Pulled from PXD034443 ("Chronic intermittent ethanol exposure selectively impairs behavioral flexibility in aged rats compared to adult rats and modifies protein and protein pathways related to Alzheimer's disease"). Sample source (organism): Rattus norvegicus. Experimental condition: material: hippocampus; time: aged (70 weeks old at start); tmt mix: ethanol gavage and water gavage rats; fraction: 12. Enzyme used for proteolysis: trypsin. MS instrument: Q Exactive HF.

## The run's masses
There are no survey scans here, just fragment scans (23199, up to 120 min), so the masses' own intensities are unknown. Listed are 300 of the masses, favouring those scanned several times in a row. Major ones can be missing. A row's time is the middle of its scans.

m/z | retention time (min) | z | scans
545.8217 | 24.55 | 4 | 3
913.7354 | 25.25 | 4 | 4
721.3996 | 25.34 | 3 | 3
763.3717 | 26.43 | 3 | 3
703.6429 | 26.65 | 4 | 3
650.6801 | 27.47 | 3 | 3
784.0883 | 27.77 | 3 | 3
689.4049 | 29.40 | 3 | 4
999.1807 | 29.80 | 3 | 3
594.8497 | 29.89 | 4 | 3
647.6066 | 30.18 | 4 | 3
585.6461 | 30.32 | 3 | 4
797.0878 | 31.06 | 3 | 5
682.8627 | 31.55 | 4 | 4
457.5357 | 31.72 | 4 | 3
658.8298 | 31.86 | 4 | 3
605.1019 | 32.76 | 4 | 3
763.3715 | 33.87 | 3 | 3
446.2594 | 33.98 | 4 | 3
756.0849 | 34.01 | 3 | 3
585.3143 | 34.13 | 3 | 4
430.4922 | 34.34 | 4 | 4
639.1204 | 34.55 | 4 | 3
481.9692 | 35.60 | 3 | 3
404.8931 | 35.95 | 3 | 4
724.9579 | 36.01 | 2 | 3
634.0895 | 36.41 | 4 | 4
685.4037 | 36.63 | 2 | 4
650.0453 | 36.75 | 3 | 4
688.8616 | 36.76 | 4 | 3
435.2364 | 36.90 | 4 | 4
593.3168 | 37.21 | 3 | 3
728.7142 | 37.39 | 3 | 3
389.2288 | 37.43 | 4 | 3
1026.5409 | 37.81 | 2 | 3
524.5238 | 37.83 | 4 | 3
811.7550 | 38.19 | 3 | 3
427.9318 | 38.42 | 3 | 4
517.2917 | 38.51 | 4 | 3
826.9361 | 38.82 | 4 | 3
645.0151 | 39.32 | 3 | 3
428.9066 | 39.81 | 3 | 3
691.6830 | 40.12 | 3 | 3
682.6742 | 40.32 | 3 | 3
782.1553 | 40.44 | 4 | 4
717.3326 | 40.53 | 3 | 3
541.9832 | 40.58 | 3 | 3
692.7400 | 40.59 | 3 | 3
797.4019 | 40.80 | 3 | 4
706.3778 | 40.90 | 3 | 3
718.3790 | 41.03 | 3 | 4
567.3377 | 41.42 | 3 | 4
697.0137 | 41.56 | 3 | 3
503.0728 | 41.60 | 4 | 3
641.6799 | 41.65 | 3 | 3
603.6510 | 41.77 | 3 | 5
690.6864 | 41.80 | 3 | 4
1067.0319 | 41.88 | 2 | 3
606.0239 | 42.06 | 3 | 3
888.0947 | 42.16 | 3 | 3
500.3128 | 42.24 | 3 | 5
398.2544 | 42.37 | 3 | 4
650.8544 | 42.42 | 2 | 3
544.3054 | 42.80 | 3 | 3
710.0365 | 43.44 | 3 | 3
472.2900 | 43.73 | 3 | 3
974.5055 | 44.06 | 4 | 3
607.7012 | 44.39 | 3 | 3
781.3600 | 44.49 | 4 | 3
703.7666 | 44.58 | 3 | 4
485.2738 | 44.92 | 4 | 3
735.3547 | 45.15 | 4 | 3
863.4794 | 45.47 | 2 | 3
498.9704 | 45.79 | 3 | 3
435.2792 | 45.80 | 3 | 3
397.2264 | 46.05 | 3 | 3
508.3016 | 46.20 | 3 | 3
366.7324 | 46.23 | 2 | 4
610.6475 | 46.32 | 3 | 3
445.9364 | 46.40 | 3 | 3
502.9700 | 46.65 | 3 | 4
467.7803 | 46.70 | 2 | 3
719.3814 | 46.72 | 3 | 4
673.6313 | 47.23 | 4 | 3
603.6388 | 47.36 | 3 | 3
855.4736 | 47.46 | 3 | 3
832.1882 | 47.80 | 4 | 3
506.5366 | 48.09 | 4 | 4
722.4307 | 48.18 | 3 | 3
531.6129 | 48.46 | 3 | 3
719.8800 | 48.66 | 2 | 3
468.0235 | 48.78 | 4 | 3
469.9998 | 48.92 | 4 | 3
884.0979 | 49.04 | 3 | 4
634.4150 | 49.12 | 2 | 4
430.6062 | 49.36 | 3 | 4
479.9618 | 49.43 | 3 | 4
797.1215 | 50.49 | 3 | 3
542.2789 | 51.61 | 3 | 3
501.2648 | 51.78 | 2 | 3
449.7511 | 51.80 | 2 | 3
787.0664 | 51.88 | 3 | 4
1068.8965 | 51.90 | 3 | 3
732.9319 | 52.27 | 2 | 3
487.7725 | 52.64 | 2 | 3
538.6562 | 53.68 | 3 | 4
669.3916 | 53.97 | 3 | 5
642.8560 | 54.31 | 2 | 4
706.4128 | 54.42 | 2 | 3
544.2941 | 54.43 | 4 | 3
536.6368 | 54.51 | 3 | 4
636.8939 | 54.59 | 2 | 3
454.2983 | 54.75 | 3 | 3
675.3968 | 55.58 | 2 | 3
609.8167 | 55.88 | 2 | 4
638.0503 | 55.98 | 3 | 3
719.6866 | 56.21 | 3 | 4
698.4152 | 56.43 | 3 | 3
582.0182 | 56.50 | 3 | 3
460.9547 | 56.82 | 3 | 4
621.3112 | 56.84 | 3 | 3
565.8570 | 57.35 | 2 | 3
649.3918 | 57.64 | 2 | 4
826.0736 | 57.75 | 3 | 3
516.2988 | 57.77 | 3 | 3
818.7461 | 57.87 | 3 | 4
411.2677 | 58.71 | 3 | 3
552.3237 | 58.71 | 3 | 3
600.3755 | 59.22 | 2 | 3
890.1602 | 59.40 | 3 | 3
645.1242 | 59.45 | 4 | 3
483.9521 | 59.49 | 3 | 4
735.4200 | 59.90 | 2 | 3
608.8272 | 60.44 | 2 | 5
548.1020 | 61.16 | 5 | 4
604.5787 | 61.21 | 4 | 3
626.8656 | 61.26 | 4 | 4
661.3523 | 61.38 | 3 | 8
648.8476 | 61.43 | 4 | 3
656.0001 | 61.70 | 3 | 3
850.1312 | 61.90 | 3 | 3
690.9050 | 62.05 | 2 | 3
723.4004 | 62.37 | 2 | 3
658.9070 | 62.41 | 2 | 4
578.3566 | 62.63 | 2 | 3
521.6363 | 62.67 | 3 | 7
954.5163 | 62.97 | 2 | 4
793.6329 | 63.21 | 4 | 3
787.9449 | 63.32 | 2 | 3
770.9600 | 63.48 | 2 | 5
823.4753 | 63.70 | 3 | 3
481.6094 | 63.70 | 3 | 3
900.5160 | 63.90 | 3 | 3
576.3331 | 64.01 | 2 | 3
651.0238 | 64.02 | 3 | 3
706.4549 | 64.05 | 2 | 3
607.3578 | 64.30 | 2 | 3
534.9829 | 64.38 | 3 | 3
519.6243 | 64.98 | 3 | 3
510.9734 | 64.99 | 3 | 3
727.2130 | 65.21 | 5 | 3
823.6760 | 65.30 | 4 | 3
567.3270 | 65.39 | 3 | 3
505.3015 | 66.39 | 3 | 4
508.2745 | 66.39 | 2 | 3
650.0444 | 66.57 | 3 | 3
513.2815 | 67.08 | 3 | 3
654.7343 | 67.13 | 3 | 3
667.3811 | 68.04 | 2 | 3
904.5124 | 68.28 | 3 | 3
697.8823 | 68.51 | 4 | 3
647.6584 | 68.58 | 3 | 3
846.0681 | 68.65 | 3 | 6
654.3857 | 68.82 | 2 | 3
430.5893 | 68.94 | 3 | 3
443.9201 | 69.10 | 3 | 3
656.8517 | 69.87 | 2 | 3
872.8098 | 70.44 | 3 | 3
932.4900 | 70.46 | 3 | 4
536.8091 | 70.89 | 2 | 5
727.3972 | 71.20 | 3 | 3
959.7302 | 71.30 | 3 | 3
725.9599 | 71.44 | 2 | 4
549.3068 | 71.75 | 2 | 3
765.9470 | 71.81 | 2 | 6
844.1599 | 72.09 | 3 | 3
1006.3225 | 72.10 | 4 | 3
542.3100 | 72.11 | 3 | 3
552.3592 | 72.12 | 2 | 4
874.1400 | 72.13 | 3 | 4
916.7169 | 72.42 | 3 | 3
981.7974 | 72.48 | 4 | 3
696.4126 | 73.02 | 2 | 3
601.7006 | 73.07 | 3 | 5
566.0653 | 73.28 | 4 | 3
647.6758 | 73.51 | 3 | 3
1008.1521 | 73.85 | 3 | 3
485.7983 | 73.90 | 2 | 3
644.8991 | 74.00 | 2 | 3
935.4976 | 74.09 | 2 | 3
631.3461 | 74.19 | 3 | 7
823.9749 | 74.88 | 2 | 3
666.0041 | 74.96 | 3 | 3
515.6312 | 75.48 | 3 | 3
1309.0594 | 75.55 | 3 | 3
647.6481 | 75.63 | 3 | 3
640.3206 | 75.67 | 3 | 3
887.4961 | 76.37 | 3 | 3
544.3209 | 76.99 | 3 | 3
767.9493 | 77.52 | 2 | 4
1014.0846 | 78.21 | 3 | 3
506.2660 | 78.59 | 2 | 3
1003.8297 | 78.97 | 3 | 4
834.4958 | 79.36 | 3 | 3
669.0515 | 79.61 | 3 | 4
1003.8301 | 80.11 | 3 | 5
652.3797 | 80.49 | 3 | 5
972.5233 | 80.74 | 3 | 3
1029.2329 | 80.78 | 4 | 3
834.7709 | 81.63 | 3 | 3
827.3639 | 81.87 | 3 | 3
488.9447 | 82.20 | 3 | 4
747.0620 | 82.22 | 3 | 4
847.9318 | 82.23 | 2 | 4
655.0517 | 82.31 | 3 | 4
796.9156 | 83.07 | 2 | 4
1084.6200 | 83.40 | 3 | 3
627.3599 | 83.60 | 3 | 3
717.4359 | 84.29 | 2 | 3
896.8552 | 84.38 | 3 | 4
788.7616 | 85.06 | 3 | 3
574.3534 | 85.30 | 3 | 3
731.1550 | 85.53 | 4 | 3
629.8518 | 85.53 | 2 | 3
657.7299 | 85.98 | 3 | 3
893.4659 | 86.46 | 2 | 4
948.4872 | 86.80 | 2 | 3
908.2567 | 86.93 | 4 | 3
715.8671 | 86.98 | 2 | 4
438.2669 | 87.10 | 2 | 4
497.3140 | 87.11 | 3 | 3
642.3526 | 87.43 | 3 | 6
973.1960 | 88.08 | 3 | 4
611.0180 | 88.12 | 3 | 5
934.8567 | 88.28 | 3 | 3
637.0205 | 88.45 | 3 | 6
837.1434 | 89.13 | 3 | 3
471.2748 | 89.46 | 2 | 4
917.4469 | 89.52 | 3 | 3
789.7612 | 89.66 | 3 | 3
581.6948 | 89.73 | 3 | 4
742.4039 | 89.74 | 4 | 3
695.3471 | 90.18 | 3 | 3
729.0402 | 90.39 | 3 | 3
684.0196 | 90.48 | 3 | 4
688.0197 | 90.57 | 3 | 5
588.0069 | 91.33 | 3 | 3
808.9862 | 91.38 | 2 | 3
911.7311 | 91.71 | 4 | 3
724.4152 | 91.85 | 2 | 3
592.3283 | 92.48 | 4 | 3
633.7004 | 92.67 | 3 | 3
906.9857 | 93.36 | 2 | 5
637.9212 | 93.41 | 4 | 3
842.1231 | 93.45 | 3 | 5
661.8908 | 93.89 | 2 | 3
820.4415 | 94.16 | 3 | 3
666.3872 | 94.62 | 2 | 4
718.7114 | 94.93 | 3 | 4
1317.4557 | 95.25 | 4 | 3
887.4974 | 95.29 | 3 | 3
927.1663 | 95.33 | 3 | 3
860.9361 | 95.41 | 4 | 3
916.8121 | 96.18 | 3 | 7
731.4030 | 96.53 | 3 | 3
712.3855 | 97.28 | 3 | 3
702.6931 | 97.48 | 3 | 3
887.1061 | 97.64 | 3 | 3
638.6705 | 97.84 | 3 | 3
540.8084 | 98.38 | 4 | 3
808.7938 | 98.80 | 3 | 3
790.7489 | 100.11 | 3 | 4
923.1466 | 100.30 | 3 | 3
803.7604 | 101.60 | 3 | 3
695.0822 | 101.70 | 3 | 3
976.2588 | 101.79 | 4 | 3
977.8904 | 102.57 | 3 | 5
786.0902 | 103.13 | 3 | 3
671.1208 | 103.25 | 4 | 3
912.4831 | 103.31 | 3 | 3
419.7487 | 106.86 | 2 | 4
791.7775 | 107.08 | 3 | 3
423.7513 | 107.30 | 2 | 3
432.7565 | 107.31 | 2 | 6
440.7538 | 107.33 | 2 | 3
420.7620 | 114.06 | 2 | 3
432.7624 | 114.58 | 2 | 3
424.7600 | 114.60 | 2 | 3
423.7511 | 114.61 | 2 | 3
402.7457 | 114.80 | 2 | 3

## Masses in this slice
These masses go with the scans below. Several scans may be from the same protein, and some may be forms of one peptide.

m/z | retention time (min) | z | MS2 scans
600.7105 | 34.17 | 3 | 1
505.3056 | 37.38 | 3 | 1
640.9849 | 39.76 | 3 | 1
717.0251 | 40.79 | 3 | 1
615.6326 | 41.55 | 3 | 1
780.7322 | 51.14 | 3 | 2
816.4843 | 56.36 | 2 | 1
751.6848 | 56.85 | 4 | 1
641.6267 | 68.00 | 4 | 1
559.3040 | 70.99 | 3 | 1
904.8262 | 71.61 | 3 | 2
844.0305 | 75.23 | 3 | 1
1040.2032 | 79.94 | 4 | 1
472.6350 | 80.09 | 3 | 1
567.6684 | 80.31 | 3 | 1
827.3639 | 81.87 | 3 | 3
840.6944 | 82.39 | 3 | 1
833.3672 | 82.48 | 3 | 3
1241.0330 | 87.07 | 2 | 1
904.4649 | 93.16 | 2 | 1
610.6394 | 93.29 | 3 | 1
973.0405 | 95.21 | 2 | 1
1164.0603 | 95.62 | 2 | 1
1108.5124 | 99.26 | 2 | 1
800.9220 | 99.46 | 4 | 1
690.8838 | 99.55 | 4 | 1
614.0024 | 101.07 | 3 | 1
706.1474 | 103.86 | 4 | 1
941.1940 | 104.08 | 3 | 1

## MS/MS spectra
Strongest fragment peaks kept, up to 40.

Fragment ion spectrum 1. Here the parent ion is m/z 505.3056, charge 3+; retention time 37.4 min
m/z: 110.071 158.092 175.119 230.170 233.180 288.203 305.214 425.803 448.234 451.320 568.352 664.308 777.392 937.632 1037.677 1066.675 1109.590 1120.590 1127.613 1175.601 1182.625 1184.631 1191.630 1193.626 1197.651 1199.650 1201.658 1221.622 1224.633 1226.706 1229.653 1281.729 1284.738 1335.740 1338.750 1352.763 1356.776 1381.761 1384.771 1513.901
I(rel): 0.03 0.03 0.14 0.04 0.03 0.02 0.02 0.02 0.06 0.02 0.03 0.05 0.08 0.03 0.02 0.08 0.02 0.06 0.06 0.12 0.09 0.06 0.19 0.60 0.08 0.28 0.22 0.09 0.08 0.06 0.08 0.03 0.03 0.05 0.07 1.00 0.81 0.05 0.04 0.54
Peaks accounted for: 175.119 y1 +R; 288.203 y2 +L; 448.234 y3 +C[Carbamidomethyl]; 664.308 y5 +SE; 777.392 y6 +L; 425.803 b2++ +[TMTpro]-K[TMTpro]L; 937.632 b3 +S; 1066.675 b4 +E; 1226.706 b5 +C[Carbamidomethyl]; 158.092 y1-NH3; 1513.901 prec; 305.214 tag ion
Shortlist:
1. [TMTpro]-K[TMTpro]LSEC[Carbamidomethyl]LR	highly likely
Protein: Apoptosis regulator BAX (Bax, Q63690)

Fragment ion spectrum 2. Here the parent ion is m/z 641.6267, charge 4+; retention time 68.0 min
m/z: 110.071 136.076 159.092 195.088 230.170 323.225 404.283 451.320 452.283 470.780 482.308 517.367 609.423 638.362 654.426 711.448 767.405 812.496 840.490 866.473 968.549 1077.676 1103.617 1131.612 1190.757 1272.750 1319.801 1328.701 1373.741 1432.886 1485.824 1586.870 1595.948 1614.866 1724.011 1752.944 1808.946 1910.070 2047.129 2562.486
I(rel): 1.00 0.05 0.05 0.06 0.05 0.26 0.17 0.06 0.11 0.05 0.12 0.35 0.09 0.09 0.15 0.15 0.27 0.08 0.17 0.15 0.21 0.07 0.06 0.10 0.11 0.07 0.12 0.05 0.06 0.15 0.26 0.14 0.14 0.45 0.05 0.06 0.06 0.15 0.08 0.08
Peaks accounted for: 482.308 y4; 1077.676 y6 +YK[TMTpro]; 1190.757 y7 +L; 1319.801 y8 +E; 1432.886 y9 +L; 1595.948 y10 +Y; 1724.011 y11 +Q; 1910.070 y13 +GE; 2047.129 y14 +H; 404.283 b1 +[TMTpro]-V; 517.367 b2 +L; 654.426 b3 +H; 711.448 b4 +G; 840.490 b5 +E; 968.549 b6 +Q; 1131.612 b7 +Y; 1373.741 b9 +LE; 812.496 a5; 1103.617 a7; 195.088 int(HG); 110.071 immonium H; 136.076 immonium Y
Shortlist:
1. [TMTpro]-VLHGEQYLELYK[TMTpro]PLPR	almost certain
Protein: Peroxisomal multifunctional enzyme type 2 (Hsd17b4, P97852)

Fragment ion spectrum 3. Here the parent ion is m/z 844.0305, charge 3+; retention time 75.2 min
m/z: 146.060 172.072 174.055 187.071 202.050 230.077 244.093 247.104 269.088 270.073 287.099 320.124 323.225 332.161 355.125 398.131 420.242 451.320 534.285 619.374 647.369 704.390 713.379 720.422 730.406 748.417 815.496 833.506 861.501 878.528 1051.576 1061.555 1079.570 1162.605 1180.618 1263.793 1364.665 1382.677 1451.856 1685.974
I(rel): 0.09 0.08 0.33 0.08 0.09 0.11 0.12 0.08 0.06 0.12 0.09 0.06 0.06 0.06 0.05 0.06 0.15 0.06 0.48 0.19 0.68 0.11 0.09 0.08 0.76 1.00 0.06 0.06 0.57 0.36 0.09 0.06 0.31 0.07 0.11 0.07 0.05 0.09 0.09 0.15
Peaks accounted for: 247.104 y2 +NN; 420.242 b1 +[TMTpro]-D; 534.285 b2 +N; 647.369 b3 +L; 748.417 b4 +T; 861.501 b5 +L; 1079.570 b6 +W[Dioxidation]; 1180.618 b7 +T; 1382.677 b9 +SD; 230.077 y2-NH3; 287.099 y3-NH3; 730.406 b4-H2O; 1061.555 b6-H2O; 1162.605 b7-H2O; 1364.665 b9-H2O; 619.374 a3; 720.422 a4; 833.506 a5; 1051.576 a6; 172.072 int(GN); 187.071 int(GE); 244.093 int(DQ); 320.124 int(W[Dioxidation]T); 332.161 int(LW[Dioxidation])
Shortlist:
1. [TMTpro]-DNLTLW[Dioxidation]TSDQQDDDGGEGNN	about even
Protein: 14-3-3 protein gamma (Ywhag, P61983), if the peptide is right

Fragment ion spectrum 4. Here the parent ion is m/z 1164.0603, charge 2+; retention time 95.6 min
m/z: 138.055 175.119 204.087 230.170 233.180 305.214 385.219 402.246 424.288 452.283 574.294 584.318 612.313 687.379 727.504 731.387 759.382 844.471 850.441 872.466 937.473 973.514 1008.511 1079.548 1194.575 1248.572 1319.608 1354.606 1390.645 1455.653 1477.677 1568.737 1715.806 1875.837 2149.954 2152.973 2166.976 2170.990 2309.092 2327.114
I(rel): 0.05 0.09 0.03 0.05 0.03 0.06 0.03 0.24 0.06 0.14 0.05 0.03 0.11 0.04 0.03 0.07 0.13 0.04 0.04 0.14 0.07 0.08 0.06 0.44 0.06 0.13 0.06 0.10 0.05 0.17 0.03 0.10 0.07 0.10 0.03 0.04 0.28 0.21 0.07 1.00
Peaks accounted for: 175.119 y1 +R; 402.246 y3 +NL; 574.294 y5 +GD; 687.379 y6 +L; 850.441 y7 +Y; 937.473 y8 +S; 1008.511 y9 +A; 1079.548 y10 +A; 1194.575 y11 +D; 1354.606 y12 +C[Carbamidomethyl]; 1455.653 y13 +T; 1568.737 y14 +L; 1715.806 y15 +F; 1875.837 y16 +C[Carbamidomethyl]; 452.283 b1 +[TMTpro]-F; 612.313 b2 +C[Carbamidomethyl]; 759.382 b3 +F; 872.466 b4 +L; 973.514 b5 +T; 1248.572 b7 +C[Carbamidomethyl]D; 1319.608 b8 +A; 1390.645 b9 +A; 1477.677 b10 +S; 385.219 y3-NH3; 424.288 a1; 584.318 a2; 731.387 a3; 844.471 a4; 2327.114 prec; 305.214 tag ion
Shortlist:
1. [TMTpro]-FC[Carbamidomethyl]FLTC[Carbamidomethyl]DAASYLGDNLR	almost certain
Protein: FRY microtubule binding protein (Fry, A0A096MKB4)

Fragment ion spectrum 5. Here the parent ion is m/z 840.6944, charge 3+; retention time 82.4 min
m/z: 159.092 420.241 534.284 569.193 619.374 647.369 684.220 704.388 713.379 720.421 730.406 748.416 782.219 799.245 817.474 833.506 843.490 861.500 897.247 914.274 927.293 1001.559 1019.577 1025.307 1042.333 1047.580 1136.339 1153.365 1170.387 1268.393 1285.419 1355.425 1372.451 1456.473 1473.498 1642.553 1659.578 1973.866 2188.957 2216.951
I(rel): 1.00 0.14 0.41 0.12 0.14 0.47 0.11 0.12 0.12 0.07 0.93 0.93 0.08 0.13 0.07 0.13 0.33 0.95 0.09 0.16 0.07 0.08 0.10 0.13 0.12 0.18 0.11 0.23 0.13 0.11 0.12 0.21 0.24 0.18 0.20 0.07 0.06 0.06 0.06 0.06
Peaks accounted for: -
Shortlist: unidentified

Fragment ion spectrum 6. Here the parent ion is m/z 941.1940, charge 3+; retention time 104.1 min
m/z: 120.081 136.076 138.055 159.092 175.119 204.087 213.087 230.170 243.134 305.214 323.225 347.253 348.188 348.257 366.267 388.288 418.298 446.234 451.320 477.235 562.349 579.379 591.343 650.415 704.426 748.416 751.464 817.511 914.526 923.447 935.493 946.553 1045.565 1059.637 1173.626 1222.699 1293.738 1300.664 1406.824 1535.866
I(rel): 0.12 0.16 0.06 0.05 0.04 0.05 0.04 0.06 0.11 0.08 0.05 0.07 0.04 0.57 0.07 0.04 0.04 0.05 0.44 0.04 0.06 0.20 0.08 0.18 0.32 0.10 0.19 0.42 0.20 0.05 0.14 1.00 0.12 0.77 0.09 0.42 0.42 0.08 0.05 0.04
Peaks accounted for: 451.320 y1 +K[TMTpro]; 579.379 y2 +Q; 650.415 y3 +A; 751.464 y4 +T; 914.526 y5 +Y; 1045.565 y6 +M; 1173.626 y7 +Q; 591.343 b3 +[TMTpro]-GTQ; 704.426 b4 +L; 817.511 b5 +L; 946.553 b6 +E; 1059.637 b7 +I; 1222.699 b8 +Y; 1293.738 b9 +A; 1406.824 b10 +L; 1535.866 b11 +E; 562.349 y2-NH3; 243.134 int(LE); 477.235 int(EIYA); 136.076 immonium Y; 305.214 tag ion
Shortlist:
1. [TMTpro]-GTQLLEIYALEIQMYTAQK[TMTpro]	almost certain
Protein: COP9 signalosome complex subunit 2 (Cops2, P61203)

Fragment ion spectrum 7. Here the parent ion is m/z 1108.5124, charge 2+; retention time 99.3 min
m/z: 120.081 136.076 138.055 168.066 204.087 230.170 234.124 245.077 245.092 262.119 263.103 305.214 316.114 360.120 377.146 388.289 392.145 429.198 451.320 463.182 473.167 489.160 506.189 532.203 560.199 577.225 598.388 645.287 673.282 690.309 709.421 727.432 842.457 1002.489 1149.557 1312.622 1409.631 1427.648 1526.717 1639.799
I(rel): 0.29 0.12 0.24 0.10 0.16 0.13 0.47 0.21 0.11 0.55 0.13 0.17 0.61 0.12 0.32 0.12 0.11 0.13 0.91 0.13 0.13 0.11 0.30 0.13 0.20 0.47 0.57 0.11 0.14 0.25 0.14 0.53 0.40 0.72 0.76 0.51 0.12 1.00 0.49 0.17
Peaks accounted for: -
Shortlist: none found

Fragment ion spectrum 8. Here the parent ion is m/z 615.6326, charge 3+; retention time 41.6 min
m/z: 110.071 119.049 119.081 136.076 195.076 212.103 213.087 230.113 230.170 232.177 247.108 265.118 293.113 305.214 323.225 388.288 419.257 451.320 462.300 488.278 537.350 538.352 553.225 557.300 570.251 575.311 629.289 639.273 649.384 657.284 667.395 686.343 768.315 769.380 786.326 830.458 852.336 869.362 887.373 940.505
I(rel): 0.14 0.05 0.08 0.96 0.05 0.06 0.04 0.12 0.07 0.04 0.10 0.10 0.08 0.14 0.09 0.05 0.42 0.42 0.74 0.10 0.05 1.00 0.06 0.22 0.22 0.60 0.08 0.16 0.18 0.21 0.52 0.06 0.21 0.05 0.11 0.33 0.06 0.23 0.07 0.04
Peaks accounted for: 451.320 y1 +K[TMTpro]; 538.352 y2 +S; 667.395 y3 +E; 830.458 y4 +Y; 419.257 b1 +[TMTpro]-N; 570.251 b2 +C[Trioxidation]; 657.284 b3 +S; 786.326 b4 +E; 887.373 b5 +T; 649.384 y3-H2O; 940.505 y5-H2O; 553.225 b2-NH3; 639.273 b3-H2O; 768.315 b4-H2O; 869.362 b5-H2O; 629.289 a3; 212.103 int(TQ-H2O); 230.113 int(TQ); 265.118 int(YE-CO); 293.113 int(YE); 136.076 immonium Y; 305.214 tag ion
Shortlist:
1. [TMTpro]-NC[Trioxidation]SETQYESK[TMTpro]	highly likely
Protein: 14-3-3 protein gamma (Ywhag, P61983)

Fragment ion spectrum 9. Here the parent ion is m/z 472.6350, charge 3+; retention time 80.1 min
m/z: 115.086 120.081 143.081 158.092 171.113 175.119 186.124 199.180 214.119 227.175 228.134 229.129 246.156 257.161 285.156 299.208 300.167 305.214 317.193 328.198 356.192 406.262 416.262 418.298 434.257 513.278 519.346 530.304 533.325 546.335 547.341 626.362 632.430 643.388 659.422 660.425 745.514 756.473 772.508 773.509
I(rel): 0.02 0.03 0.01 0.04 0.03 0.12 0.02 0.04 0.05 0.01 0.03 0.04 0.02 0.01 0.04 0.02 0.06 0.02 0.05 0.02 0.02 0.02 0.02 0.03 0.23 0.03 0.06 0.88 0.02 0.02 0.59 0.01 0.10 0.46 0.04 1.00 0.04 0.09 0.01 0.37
Peaks accounted for: 175.119 y1 +R; 246.156 y2 +A; 317.193 y3 +A; 416.262 y4 +V; 530.304 y6 +GG; 643.388 y7 +I; 756.473 y8 +I; 434.257 b1 +[TMTpro]-E; 547.341 b2 +L; 660.425 b3 +L; 773.509 b4 +I; 158.092 y1-NH3; 229.129 y2-NH3; 300.167 y3-NH3; 513.278 y6-NH3; 626.362 y7-NH3; 406.262 a1; 519.346 a2; 632.430 a3; 745.514 a4; 115.086 int(AA-CO); 143.081 int(AA); 171.113 int(IG); 199.180 int(LL-CO); 214.119 int(GGV); 227.175 int(LL); 228.134 int(IGG); 285.156 int(GGVA); 305.214 tag ion
Shortlist:
1. [TMTpro]-ELLIIGGVAAR	almost certain
Protein: ATP-dependent RNA helicase DDX1 (Ddx1, Q641Y8)

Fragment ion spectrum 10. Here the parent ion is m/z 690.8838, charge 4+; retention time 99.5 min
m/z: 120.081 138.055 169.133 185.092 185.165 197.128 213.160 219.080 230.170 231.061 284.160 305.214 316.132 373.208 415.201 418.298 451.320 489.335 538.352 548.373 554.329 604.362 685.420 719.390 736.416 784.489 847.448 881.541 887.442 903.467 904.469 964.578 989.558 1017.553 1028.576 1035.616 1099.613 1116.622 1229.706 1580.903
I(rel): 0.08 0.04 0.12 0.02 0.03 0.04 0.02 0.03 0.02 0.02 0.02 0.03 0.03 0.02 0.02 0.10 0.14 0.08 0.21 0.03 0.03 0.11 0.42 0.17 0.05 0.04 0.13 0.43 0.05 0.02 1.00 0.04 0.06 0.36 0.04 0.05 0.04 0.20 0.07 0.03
Peaks accounted for: 451.320 y1 +K[TMTpro]; 538.352 y2 +S; 685.420 y3 +F; 784.489 y4 +V; 881.541 y5 +P; 1028.576 y6 +M[Oxidation]; 1099.613 y7 +A; 418.298 b1 +[TMTpro]-L; 489.335 b2 +A; 604.362 b3 +D; 719.390 b4 +D; 847.448 b5 +Q; 904.469 b6 +G; 1017.553 b7 +L; 1116.622 b8 +V; 1229.706 b9 +L; 964.578 y6-CH4SO; 1035.616 y7-CH4SO; 1580.903 y12-CH4SO; 887.442 b6-NH3; 989.558 a7; 169.133 int(PV-CO); 185.165 int(LV-CO); 197.128 int(PV); 213.160 int(LV); 219.080 int(AM[Oxidation]); 231.061 int(DD); 316.132 int(AM[Oxidation]P); 373.208 int(TTVA); 415.201 int(VAM[Oxidation]P); 120.081 immonium F; 305.214 tag ion
Shortlist:
1. [TMTpro]-LADDQGLVLMTTVAM[Oxidation]PVFSK[TMTpro]	almost certain
Protein: Voltage-dependent calcium channel subunit alpha-2/delta-3 (Cacna2d3, Q8CFG5)

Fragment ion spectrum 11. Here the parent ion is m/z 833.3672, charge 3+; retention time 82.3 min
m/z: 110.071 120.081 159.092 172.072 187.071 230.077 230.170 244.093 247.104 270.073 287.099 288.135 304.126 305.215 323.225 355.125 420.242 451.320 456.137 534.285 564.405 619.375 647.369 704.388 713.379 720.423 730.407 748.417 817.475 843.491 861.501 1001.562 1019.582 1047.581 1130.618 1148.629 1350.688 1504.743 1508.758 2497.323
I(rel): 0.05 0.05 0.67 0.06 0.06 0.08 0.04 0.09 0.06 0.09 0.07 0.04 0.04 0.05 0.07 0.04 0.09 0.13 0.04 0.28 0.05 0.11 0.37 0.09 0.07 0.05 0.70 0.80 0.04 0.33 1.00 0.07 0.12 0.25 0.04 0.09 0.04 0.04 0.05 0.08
Peaks accounted for: 247.104 y2 +NN; 304.126 y3 +G; 420.242 b1 +[TMTpro]-D; 534.285 b2 +N; 647.369 b3 +L; 748.417 b4 +T; 861.501 b5 +L; 1047.581 b6 +W; 1148.629 b7 +T; 1350.688 b9 +SD; 230.077 y2-NH3; 287.099 y3-NH3; 730.407 b4-H2O; 843.491 b5-H2O; 1130.618 b7-H2O; 619.375 a3; 720.423 a4; 1019.582 a6; 172.072 int(GN); 187.071 int(GE); 244.093 int(DQ); 288.135 int(WT); 159.092 immonium W; 305.215 tag ion
Shortlist:
1. [TMTpro]-DNLTLWTSDQQDDDGGEGNN	almost certain
Protein: 14-3-3 protein gamma (Ywhag, P61983)

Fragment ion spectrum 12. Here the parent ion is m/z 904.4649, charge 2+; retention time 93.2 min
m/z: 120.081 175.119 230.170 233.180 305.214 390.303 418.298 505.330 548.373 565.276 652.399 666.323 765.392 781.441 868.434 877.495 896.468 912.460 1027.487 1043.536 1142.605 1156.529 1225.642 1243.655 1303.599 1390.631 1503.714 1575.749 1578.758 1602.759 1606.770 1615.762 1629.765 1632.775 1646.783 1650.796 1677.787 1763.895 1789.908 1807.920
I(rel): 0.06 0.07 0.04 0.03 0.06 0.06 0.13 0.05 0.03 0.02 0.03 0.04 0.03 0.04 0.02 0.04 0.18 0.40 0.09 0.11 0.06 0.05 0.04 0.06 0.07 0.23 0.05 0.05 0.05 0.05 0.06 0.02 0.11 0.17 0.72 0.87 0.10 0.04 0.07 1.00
Peaks accounted for: 175.119 y1 +R; 565.276 y5; 666.323 y6 +T; 765.392 y7 +V; 912.460 y8 +F; 1027.487 y9 +D; 1156.529 y10 +E; 1303.599 y11 +F; 1390.631 y12 +S; 418.298 b1 +[TMTpro]-L; 505.330 b2 +S; 652.399 b3 +F; 781.441 b4 +E; 896.468 b5 +D; 1043.536 b6 +F; 1142.605 b7 +V; 1243.655 b8 +T; 1225.642 b8-H2O; 390.303 a1; 1807.920 prec; 120.081 immonium F; 305.214 tag ion
Shortlist:
1. [TMTpro]-LSFEDFVTMTASR	almost certain
Protein: Peflin (Pef1, Q641Z8)

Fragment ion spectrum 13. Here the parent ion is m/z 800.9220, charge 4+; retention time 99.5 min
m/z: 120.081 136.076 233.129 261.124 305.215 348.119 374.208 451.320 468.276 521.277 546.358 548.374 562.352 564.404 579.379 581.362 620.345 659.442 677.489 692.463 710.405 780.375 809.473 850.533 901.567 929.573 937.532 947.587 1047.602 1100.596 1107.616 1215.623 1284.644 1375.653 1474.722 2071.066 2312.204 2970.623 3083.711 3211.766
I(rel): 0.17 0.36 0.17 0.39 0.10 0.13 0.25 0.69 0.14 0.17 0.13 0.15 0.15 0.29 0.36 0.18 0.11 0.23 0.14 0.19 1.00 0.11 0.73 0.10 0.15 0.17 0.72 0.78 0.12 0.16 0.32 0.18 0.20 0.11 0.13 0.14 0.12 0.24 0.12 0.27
Peaks accounted for: 451.320 y1 +K[TMTpro]; 579.379 y2 +Q; 692.463 y3 +L; 850.533 y5 +GT; 947.587 y6 +P; 1107.616 y7 +C[Carbamidomethyl]; 468.276 b1 +[TMTpro]-Y; 581.362 b2 +L; 710.405 b3 +E; 809.473 b4 +V; 937.532 b5 +Q; 1100.596 b6 +Y; 1215.623 b7 +D; 1375.653 b8 +C[Carbamidomethyl]; 1474.722 b9 +V; 562.352 y2-NH3; 929.573 y6-H2O; 233.129 int(PY-CO); 261.124 int(PY); 374.208 int(PYI); 521.277 int(PYIF); 620.345 int(PYIFV); 780.375 int(PYIFVC[Carbamidomethyl]); 120.081 immonium F; 136.076 immonium Y; 305.215 tag ion
Shortlist:
1. [TMTpro]-YLEVQYDC[Carbamidomethyl]VPYIFVC[Carbamidomethyl]PGTLQK[TMTpro]	almost certain
Protein: Isoform 2 of Adhesion G protein-coupled receptor L1 (Adgrl1, O88917-2)

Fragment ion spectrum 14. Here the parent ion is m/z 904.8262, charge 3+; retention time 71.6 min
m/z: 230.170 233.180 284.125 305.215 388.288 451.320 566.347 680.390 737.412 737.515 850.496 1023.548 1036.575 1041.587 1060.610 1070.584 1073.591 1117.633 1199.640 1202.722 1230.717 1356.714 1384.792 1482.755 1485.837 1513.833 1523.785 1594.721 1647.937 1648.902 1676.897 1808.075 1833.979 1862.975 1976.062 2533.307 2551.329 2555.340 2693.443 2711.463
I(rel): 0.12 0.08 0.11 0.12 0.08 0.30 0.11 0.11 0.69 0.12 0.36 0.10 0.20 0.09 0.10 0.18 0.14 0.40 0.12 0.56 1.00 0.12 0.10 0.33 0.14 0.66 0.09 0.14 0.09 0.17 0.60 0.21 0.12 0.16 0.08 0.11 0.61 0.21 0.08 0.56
Peaks accounted for: 451.320 y1 +K[TMTpro]; 566.347 y2 +D; 680.390 y3 +N; 737.412 y4 +G; 850.496 y5 +L; 1036.575 y6 +W; 1199.640 y7 +Y; 1482.755 y10 +PGE; 737.515 b1 +[TMTpro]-K[TMTpro]; 1060.610 b3 +YC[Carbamidomethyl]; 1117.633 b4 +G; 1230.717 b5 +L; 1384.792 b7 +PG; 1513.833 b8 +E; 1676.897 b9 +Y; 1862.975 b10 +W; 1976.062 b11 +L; 1202.722 a5; 1485.837 a8; 1648.902 a9; 284.125 int(PGE); 305.215 tag ion
Shortlist:
1. [TMTpro]-K[TMTpro]YC[Carbamidomethyl]GLPGEYWLGNDK[TMTpro]	almost certain
Protein: Fibrinogen beta chain (Fgb, P14480)

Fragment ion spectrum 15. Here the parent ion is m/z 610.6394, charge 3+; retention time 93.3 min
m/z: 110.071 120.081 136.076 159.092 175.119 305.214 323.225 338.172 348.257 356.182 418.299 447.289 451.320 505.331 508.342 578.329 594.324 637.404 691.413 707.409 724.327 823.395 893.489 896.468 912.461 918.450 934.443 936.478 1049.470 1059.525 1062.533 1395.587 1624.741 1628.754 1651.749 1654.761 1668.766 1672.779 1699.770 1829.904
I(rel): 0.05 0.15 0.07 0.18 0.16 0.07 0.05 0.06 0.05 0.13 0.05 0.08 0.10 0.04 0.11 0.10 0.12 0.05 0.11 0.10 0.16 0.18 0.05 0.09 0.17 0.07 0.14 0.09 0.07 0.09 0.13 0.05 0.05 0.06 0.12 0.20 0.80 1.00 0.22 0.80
Peaks accounted for: 175.119 y1 +R; 912.461 y8; 1049.470 y9 +D[Cation:Na]; 418.299 b1 +[TMTpro]-L; 505.331 b2 +S; 918.450 b5 +FED[Cation:Na]; 1395.587 y12-NH3; 1829.904 prec; 120.081 immonium F; 305.214 tag ion
Shortlist:
1. [TMTpro]-LSFEDFVTMTASR with a sodium ion in place of a proton (+21.982 Da); the site is not settled	about even
Protein: Peflin (Pef1, Q641Z8), if the peptide is right

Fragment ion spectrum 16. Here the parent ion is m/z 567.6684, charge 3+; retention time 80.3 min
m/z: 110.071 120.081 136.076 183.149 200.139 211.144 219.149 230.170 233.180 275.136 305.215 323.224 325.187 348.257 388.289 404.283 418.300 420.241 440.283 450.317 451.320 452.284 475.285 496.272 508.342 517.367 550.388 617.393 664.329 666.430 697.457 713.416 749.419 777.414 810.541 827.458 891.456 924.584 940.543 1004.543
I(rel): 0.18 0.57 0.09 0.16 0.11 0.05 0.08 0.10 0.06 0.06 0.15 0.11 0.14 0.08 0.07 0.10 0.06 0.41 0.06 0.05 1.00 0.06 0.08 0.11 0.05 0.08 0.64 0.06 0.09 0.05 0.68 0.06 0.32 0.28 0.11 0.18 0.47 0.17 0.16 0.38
Peaks accounted for: 451.320 y1 +K[TMTpro]; 550.388 y2 +V; 697.457 y3 +F; 810.541 y4 +I; 924.584 y5 +N; 420.241 b1 +[TMTpro]-D; 664.329 b3 +M[Oxidation]P; 777.414 b4 +L; 891.456 b5 +N; 1004.543 b6 +I; 713.416 b4-CH4SO; 827.458 b5-CH4SO; 940.543 b6-CH4SO; 749.419 a4; 183.149 int(PL-CO); 211.144 int(PL); 325.187 int(PLN); 120.081 immonium F; 305.215 tag ion
Shortlist:
1. [TMTpro]-DM[Oxidation]PLNIFVK[TMTpro]	almost certain
Protein: FRY microtubule binding protein (Fry, A0A096MKB4)

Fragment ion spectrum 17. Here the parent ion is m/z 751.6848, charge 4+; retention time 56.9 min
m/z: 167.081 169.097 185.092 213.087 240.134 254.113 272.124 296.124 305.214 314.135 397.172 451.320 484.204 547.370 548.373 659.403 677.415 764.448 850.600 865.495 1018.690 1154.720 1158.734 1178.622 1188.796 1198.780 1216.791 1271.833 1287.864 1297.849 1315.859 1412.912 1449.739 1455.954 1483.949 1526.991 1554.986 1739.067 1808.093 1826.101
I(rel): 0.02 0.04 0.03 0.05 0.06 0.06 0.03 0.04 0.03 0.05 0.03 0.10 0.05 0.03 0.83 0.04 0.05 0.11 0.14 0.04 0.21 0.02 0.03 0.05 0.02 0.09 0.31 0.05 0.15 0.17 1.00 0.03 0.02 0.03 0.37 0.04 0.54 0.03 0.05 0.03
Peaks accounted for: 451.320 y1 +K[TMTpro]; 548.373 y2 +P; 677.415 y3 +E; 764.448 y4 +S; 865.495 y5 +T; 1178.622 y8 +PDT; 1449.739 y11 +PSS; 850.600 b2 +[TMTpro]-LK[TMTpro]; 1018.690 b4 +PA; 1216.791 b6 +PT; 1315.859 b7 +V; 1412.912 b8 +P; 1483.949 b9 +A; 1554.986 b10 +A; 1739.067 b12 +PS; 1826.101 b13 +S; 659.403 y3-H2O; 1198.780 b6-H2O; 1297.849 b7-H2O; 1808.093 b13-H2O; 1188.796 a6; 1287.864 a7; 1455.954 a9; 1526.991 a10; 167.081 int(PS-H2O); 169.097 int(PA); 185.092 int(PS); 213.087 int(PD); 240.134 int(PAA); 254.113 int(PSS-H2O); 272.124 int(PSS); 296.124 int(PDT-H2O); 314.135 int(PDT); 484.204 int(PSSPD); 305.214 tag ion
Shortlist:
1. [TMTpro]-LK[TMTpro]PAPTVPAAPSSPDTTSEPK[TMTpro]	almost certain
Protein: Cell cycle exit and neuronal differentiation protein 1 (Cend1, Q5FVI4)

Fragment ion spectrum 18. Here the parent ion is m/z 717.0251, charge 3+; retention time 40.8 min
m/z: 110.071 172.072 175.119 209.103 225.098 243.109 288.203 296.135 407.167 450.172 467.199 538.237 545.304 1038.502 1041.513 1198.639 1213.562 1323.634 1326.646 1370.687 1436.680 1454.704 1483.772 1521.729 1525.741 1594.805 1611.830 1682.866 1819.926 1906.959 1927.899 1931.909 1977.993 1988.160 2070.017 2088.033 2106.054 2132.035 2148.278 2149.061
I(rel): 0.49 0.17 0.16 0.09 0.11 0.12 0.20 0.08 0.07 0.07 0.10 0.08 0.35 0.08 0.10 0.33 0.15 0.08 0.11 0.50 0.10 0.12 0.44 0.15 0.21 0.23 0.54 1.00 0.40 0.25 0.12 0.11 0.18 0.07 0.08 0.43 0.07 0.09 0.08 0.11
Peaks accounted for: -
Shortlist: unknown

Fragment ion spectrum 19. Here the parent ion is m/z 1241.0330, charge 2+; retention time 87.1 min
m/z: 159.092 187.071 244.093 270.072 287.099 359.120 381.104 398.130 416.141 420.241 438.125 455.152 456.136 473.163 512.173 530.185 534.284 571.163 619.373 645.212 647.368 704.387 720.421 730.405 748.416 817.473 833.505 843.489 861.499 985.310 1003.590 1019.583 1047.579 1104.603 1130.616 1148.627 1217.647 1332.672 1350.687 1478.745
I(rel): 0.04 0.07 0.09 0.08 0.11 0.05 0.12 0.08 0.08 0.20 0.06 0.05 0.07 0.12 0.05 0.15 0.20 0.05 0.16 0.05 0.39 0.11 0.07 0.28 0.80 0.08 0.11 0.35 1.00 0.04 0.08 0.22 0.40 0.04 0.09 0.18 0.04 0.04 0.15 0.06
Peaks accounted for: 287.099 y3 +GN[Ammonia-loss]N; 416.141 y4 +E; 473.163 y5 +G; 530.185 y6 +G; 645.212 y7 +D; 420.241 b1 +[TMTpro]-D; 534.284 b2 +N; 647.368 b3 +L; 748.416 b4 +T; 861.499 b5 +L; 1047.579 b6 +W; 1148.627 b7 +T; 1350.687 b9 +SD; 1478.745 b10 +Q; 270.072 y3-NH3; 398.130 y4-H2O; 455.152 y5-H2O; 456.136 y5-NH3; 512.173 y6-H2O; 985.310 y10-H2O; 730.405 b4-H2O; 843.489 b5-H2O; 1130.616 b7-H2O; 1217.647 b8-H2O; 1332.672 b9-H2O; 619.373 a3; 720.421 a4; 833.505 a5; 1019.583 a6; 187.071 int(GE); 244.093 int(DQ); 359.120 int(QDD); 159.092 immonium W
Shortlist:
1. [TMTpro]-DNLTLWTSDQQDDDGGEGN[Ammonia-loss]N	less likely
2. [TMTpro]-DNLTLWTSDQQDDDGGEGNN[Ammonia-loss]	less likely
Protein: 14-3-3 protein gamma (Ywhag, P61983), if the peptide is right

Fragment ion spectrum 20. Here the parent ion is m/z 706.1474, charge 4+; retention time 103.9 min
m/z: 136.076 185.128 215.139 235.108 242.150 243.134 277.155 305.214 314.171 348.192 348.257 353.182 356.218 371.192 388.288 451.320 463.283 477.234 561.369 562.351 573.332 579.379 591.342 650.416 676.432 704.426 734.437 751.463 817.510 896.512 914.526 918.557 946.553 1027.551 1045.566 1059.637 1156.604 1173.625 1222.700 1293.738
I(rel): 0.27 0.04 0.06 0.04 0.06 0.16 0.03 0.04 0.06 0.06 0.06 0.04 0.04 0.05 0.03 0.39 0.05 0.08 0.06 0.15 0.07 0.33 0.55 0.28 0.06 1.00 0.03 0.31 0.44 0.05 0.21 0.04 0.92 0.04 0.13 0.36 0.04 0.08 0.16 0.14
Same neutral mass as scan 6, at another charge and at about the same time. Shared peaks include that scan's b9, y1, y2, y3, y4, y5, y6 and y7.
Peaks accounted for: 451.320 y1 +K[TMTpro]; 579.379 y2 +Q; 650.416 y3 +A; 751.463 y4 +T; 914.526 y5 +Y; 1045.566 y6 +M; 1173.625 y7 +Q; 463.283 b2 +[TMTpro]-GT; 591.342 b3 +Q; 704.426 b4 +L; 817.510 b5 +L; 946.553 b6 +E; 1059.637 b7 +I; 1222.700 b8 +Y; 1293.738 b9 +A; 561.369 y2-H2O; 562.351 y2-NH3; 734.437 y4-NH3; 896.512 y5-H2O; 1027.551 y6-H2O; 1156.604 y7-NH3; 573.332 b3-H2O; 676.432 a4; 918.557 a6; 185.128 int(AL); 215.139 int(LE-CO); 235.108 int(YA); 242.150 int(QL); 243.134 int(LE); 277.155 int(IY); 314.171 int(ALE); 348.192 int(IYA); 353.182 int(EIQ-H2O); 356.218 int(LLE); 371.192 int(EIQ); 477.234 int(EIYA); 136.076 immonium Y; 305.214 tag ion
Shortlist:
1. [TMTpro]-GTQLLEIYALEIQMYTAQK[TMTpro]	almost certain
Protein: COP9 signalosome complex subunit 2 (Cops2, P61203)

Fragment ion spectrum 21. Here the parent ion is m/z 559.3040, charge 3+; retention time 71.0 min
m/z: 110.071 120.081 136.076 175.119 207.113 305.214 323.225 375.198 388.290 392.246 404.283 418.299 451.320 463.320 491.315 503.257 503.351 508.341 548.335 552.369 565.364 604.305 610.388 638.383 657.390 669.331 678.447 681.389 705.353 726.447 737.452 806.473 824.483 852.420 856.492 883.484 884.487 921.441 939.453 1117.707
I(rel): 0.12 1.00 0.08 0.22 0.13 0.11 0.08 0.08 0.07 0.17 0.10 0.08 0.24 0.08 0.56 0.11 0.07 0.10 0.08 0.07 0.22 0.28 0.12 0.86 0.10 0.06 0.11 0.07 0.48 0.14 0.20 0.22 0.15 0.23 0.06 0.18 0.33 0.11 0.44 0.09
Peaks accounted for: 175.119 y1 +R; 375.198 y3 +AE; 503.257 y4 +Q; 604.305 y5 +T; 705.353 y6 +T; 852.420 y7 +F; 939.453 y8 +S; 392.246 b1 +[TMTpro]-S; 491.315 b2 +V; 638.383 b3 +F; 737.452 b4 +V; 824.483 b5 +S; 921.441 y8-H2O; 806.473 b5-H2O; 463.320 a2; 610.388 a3; 120.081 immonium F; 305.214 tag ion
Shortlist:
1. [TMTpro]-SVFVSFTTQAER	almost certain
Protein: FRY microtubule binding protein (Fry, A0A096MKB4)

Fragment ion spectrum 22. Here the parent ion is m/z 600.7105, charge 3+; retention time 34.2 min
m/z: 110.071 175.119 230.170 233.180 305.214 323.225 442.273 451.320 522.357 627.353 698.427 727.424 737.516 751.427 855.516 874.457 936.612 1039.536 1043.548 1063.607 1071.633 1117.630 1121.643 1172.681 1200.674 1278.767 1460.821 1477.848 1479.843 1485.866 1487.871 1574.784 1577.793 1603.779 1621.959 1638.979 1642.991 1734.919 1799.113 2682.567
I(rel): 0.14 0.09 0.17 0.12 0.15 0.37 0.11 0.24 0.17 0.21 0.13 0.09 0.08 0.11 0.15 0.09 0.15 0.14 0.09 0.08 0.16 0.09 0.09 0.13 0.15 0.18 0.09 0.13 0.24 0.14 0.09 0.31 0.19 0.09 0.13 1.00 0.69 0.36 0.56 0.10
Peaks accounted for: 451.320 y1 +K[TMTpro]; 522.357 y2 +A; 751.427 y4 +ND; 1063.607 y7 +AQI; 737.516 b1 +[TMTpro]-K[TMTpro]; 936.612 b3 +AQ; 1278.767 b6 +IND; 305.214 tag ion
Shortlist:
1. [TMTpro]-K[TMTpro]AQINDAK[TMTpro]	highly likely
Protein: Laminin subunit alpha-4 (Lama4, F1LTF8)

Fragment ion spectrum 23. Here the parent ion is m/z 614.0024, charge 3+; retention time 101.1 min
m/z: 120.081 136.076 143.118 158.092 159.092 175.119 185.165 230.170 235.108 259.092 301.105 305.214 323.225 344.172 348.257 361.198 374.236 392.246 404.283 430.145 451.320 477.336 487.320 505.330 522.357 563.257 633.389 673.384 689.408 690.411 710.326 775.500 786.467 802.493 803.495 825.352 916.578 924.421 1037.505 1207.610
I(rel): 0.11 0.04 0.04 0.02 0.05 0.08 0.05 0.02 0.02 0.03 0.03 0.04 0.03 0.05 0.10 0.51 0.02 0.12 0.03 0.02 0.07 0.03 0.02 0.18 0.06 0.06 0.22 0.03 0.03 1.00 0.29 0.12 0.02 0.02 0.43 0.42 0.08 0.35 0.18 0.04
Peaks accounted for: 175.119 y1 +R; 361.198 y2 +W; 563.257 y4 +SD; 710.326 y5 +F; 825.352 y6 +D; 924.421 y7 +V; 1037.505 y8 +L; 1207.610 y10 +GL; 392.246 b1 +[TMTpro]-S; 505.330 b2 +L; 633.389 b3 +Q; 690.411 b4 +G; 803.495 b5 +L; 916.578 b6 +L; 158.092 y1-NH3; 344.172 y2-NH3; 487.320 b2-H2O; 673.384 b4-NH3; 786.467 b5-NH3; 477.336 a2; 775.500 a5; 235.108 int(FS); 120.081 immonium F; 159.092 immonium W; 305.214 tag ion
Shortlist:
1. [TMTpro]-SLQGLLVDFSDWR	almost certain
Protein: FRY microtubule binding protein (Fry, A0A096MKB4)

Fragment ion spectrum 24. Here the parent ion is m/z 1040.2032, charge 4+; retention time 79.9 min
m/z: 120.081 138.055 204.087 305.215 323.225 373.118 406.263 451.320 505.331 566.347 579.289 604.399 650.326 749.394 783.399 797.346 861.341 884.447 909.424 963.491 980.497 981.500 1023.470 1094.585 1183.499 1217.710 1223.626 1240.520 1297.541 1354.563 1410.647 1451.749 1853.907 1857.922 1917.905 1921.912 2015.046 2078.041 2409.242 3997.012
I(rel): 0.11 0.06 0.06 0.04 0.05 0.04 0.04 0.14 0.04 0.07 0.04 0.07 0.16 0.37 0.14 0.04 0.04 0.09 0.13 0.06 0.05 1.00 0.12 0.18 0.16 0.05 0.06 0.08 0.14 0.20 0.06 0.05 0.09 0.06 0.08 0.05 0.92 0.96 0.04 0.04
Peaks accounted for: 451.320 y1 +K[TMTpro]; 566.347 y2 +D; 783.399 y4 +GC[Carbamidomethyl]; 884.447 y5 +T; 981.500 y6 +P; 1094.585 y7 +L; 1223.626 y8 +E; 579.289 b2 +[TMTpro]-NC[Carbamidomethyl]; 650.326 b3 +A; 749.394 b4 +V; 909.424 b5 +C[Carbamidomethyl]; 1023.470 b6 +N; 1183.499 b7 +C[Carbamidomethyl]; 1240.520 b8 +G; 1297.541 b9 +G; 1354.563 b10 +G; 963.491 y6-H2O; 373.118 int(PC[Carbamidomethyl]D); 120.081 immonium F; 305.215 tag ion
Shortlist:
1. [TMTpro]-NC[Carbamidomethyl]AVC[Carbamidomethyl]NC[Carbamidomethyl]GGGPC[Carbamidomethyl]DSVTGEC[Carbamidomethyl]LEEGFELPTGC[Carbamidomethyl]DK[TMTpro]	almost certain
Protein: Laminin subunit alpha-4 (Lama4, F1LTF8)

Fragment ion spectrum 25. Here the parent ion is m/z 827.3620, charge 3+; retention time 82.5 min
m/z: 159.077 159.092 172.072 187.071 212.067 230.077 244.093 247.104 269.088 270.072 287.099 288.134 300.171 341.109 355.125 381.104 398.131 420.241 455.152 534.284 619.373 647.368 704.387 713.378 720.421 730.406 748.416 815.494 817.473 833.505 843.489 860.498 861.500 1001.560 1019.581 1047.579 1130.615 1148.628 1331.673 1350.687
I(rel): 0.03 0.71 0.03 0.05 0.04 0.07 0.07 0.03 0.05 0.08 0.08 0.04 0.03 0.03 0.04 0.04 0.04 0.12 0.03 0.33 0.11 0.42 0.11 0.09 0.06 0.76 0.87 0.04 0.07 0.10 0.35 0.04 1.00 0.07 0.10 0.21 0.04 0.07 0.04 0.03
Peaks accounted for: 247.104 y2 +NN; 420.241 b1 +[TMTpro]-D; 534.284 b2 +N; 647.368 b3 +L; 748.416 b4 +T; 861.500 b5 +L; 1047.579 b6 +W; 1148.628 b7 +T; 1350.687 b9 +SD; 230.077 y2-NH3; 287.099 y3-NH3; 398.131 y4-NH3; 455.152 y5-NH3; 730.406 b4-H2O; 843.489 b5-H2O; 1130.615 b7-H2O; 619.373 a3; 720.421 a4; 833.505 a5; 1019.581 a6; 172.072 int(GN); 244.093 int(DQ); 288.134 int(WT); 300.171 int(LW); 341.109 int(DGGE[Dehydrated]); 159.092 immonium W
Shortlist:
1. [TMTpro]-DNLTLWTSDQQDDDGGE[Dehydrated]GNN	less likely
Protein: 14-3-3 protein gamma (Ywhag, P61983), if the peptide is right

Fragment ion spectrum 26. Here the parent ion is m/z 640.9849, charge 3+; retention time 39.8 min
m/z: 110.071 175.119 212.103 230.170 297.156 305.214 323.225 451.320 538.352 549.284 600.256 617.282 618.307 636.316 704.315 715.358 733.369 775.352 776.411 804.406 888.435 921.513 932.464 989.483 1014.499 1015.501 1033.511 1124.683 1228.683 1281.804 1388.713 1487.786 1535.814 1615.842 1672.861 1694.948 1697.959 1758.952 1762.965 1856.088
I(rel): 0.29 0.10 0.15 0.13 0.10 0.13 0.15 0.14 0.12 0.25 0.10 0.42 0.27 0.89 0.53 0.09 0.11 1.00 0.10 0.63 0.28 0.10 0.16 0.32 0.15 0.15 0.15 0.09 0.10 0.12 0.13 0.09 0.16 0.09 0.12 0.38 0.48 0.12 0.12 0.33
Peaks accounted for: 175.119 y1 +R; 617.282 y5; 704.315 y6 +S; 775.352 y7 +A; 888.435 y8 +L; 989.483 y9 +T; 549.284 b2 +[TMTpro]-ED; 636.316 b3 +S; 733.369 b4 +P; 804.406 b5 +A; 932.464 b6 +Q; 1033.511 b7 +T; 600.256 y5-NH3; 618.307 b3-H2O; 715.358 b4-H2O; 1015.501 b7-H2O; 776.411 a5; 212.103 int(PN); 297.156 int(PAQ); 305.214 tag ion
Shortlist:
1. [TMTpro]-EDSPAQTLASPNAC[Carbamidomethyl]R	almost certain
Protein: TBC1 domain family, member 15 (Tbc1d15, F7EZ89)

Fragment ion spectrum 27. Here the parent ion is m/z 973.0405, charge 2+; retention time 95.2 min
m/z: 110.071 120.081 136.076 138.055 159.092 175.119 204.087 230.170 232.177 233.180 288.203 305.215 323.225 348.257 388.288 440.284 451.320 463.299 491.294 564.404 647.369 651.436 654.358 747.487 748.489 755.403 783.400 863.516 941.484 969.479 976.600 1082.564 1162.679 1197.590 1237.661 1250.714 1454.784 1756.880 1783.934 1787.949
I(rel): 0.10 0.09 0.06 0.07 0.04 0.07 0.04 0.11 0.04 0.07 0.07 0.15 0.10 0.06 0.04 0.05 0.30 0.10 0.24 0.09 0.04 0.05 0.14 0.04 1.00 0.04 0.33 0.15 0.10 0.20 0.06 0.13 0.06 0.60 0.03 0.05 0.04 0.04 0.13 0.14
Peaks accounted for: 451.320 y1 +K[TMTpro]; 564.404 y2 +I; 651.436 y3 +S; 748.489 y4 +P; 863.516 y5 +D; 976.600 y6 +L; 1162.679 y7 +W; 1454.784 y9 +YE; 491.294 b1 +[TMTpro]-W; 654.358 b2 +Y; 783.400 b3 +E; 969.479 b4 +W; 1082.564 b5 +L; 1197.590 b6 +D; 463.299 a1; 755.403 a3; 941.484 a4; 136.076 immonium Y; 159.092 immonium W; 305.215 tag ion
Shortlist:
1. [TMTpro]-WYEWLDPSIK[TMTpro]	almost certain
Protein: Cell division cycle 5-like protein (Cdc5l, O08837)

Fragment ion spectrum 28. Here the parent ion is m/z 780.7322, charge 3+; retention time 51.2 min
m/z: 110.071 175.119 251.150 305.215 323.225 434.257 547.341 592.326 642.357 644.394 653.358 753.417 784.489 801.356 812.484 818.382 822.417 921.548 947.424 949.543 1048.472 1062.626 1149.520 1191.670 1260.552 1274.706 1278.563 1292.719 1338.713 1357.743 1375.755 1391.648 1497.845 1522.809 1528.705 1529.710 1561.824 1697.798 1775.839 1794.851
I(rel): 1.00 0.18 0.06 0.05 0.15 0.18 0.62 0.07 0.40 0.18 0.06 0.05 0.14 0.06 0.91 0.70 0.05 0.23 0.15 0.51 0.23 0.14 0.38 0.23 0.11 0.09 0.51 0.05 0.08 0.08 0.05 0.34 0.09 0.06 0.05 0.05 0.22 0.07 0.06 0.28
Peaks accounted for: 175.119 y1 +R; 818.382 y7; 947.424 y8 +E; 1048.472 y9 +T; 1149.520 y10 +T; 1278.563 y11 +E; 1391.648 y12 +L; 1528.705 y13 +H; 434.257 b1 +[TMTpro]-E; 547.341 b2 +L; 644.394 b3 +P; 812.484 b5 +PA; 949.543 b6 +H; 1062.626 b7 +L; 1191.670 b8 +E; 1292.719 b9 +T; 1522.809 b11 +TE; 801.356 y7-NH3; 1260.552 y11-H2O; 1775.839 y16-H2O; 1274.706 b9-H2O; 1375.755 b10-H2O; 784.489 a5; 921.548 a6; 251.150 int(HL); 110.071 immonium H; 305.215 tag ion; 1529.710 y13 isotope
Shortlist:
1. [TMTpro]-ELPPAHLETTEPAVTC[Carbamidomethyl]DR	almost certain
Protein: Microfibrillar-associated protein 3-like (Mfap3l, Q6AYP2)

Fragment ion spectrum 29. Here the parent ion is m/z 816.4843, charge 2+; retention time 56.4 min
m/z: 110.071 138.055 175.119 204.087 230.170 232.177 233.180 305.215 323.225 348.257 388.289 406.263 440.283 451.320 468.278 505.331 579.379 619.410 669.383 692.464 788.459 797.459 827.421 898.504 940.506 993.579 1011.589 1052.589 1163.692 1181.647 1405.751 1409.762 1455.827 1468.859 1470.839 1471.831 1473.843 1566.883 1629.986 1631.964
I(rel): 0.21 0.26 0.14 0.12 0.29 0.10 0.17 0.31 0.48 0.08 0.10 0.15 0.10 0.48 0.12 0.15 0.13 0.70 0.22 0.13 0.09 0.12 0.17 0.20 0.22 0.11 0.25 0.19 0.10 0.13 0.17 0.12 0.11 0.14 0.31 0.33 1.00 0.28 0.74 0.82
Peaks accounted for: 451.320 y1 +K[TMTpro]; 579.379 y2 +Q; 692.464 y3 +L; 468.278 b1 +[TMTpro]-Y; 827.421 b5; 940.506 b6 +L; 1181.647 b8 +LQ; 440.283 a1; 1631.964 prec; 305.215 tag ion
Shortlist:
1. [TMTpro]-YSGSQLLQK[TMTpro]	highly likely
Protein: Voltage-dependent calcium channel subunit alpha-2/delta-3 (Cacna2d3, Q8CFG5)

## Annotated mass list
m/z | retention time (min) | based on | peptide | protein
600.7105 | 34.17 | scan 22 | [TMTpro]-K[TMTpro]AQINDAK[TMTpro] | Lama4
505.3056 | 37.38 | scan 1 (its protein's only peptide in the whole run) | [TMTpro]-K[TMTpro]LSEC[Carbamidomethyl]LR | Bax (rests on one peptide)
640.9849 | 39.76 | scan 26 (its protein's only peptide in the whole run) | [TMTpro]-EDSPAQTLASPNAC[Carbamidomethyl]R | Tbc1d15 (rests on one peptide)
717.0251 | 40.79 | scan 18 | unknown | -
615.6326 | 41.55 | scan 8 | [TMTpro]-NC[Trioxidation]SETQYESK[TMTpro] | Ywhag
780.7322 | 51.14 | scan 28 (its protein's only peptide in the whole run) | [TMTpro]-ELPPAHLETTEPAVTC[Carbamidomethyl]DR | Mfap3l (rests on one peptide)
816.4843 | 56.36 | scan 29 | [TMTpro]-YSGSQLLQK[TMTpro] | Cacna2d3
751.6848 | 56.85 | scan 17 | [TMTpro]-LK[TMTpro]PAPTVPAAPSSPDTTSEPK[TMTpro] | Cend1
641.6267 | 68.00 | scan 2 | [TMTpro]-VLHGEQYLELYK[TMTpro]PLPR | Hsd17b4
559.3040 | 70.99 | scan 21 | [TMTpro]-SVFVSFTTQAER | Fry
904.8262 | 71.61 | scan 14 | [TMTpro]-K[TMTpro]YC[Carbamidomethyl]GLPGEYWLGNDK[TMTpro] | Fgb
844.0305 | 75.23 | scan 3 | [TMTpro]-DNLTLW[Dioxidation]TSDQQDDDGGEGNN (only a guess) | Ywhag, if the peptide is right
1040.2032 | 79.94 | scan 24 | [TMTpro]-NC[Carbamidomethyl]AVC[Carbamidomethyl]NC[Carbamidomethyl]GGGPC[Carbamidomethyl]DSVTGEC[Carbamidomethyl]LEEGFELPTGC[Carbamidomethyl]DK[TMTpro] | Lama4
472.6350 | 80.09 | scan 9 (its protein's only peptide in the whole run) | [TMTpro]-ELLIIGGVAAR | Ddx1 (rests on one peptide)
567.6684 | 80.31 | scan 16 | [TMTpro]-DM[Oxidation]PLNIFVK[TMTpro] | Fry
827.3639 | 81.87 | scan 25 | [TMTpro]-DNLTLWTSDQQDDDGGE[Dehydrated]GNN (only a guess) | Ywhag, if the peptide is right
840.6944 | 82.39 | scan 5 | unknown | -
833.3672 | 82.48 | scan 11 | [TMTpro]-DNLTLWTSDQQDDDGGEGNN | Ywhag
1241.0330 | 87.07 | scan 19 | [TMTpro]-DNLTLWTSDQQDDDGGEGN[Ammonia-loss]N (only a guess) | Ywhag, if the peptide is right
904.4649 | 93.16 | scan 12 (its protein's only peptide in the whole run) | [TMTpro]-LSFEDFVTMTASR | Pef1 (rests on one peptide)
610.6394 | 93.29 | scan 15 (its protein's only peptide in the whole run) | [TMTpro]-LSFEDFVTMTASR with a sodium ion in place of a proton (+21.982 Da) (unlocalised) (only a guess) | Pef1, if the peptide is right (rests on one peptide)
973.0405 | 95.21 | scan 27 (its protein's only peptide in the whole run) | [TMTpro]-WYEWLDPSIK[TMTpro] | Cdc5l (rests on one peptide)
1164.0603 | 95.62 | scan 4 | [TMTpro]-FC[Carbamidomethyl]FLTC[Carbamidomethyl]DAASYLGDNLR | Fry
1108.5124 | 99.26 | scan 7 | unknown | -
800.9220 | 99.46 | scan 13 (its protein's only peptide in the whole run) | [TMTpro]-YLEVQYDC[Carbamidomethyl]VPYIFVC[Carbamidomethyl]PGTLQK[TMTpro] | Adgrl1 (rests on one peptide)
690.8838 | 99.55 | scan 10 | [TMTpro]-LADDQGLVLMTTVAM[Oxidation]PVFSK[TMTpro] | Cacna2d3
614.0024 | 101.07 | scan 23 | [TMTpro]-SLQGLLVDFSDWR | Fry
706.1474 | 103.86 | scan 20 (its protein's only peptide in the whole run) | [TMTpro]-GTQLLEIYALEIQMYTAQK[TMTpro] | Cops2 (rests on one peptide)
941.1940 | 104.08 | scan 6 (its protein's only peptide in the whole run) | [TMTpro]-GTQLLEIYALEIQMYTAQK[TMTpro] | Cops2 (rests on one peptide)

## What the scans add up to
- Scans 4, 16, 21 and 23: 4 peptides of FRY microtubule binding protein (Fry, A0A096MKB4). These scans cover residues 114-125, 494-502, 692-704 and 2761-2777 of its 3056 residues.
- Scans 8 and 11: 2 peptides of 14-3-3 protein gamma (Ywhag, P61983). These scans cover residues 111-120 and 228-247 of its 247 residues. Scans 3, 19 and 25 may belong here too.
- Scans 10 and 29: 2 peptides of Voltage-dependent calcium channel subunit alpha-2/delta-3 (Cacna2d3, Q8CFG5). These scans cover residues 60-68 and 461-480 of its 1085 residues.
- Scans 22 and 24: 2 peptides of Laminin subunit alpha-4 (Lama4, F1LTF8). These scans cover residues 237-268 and 1123-1130 of its 1817 residues.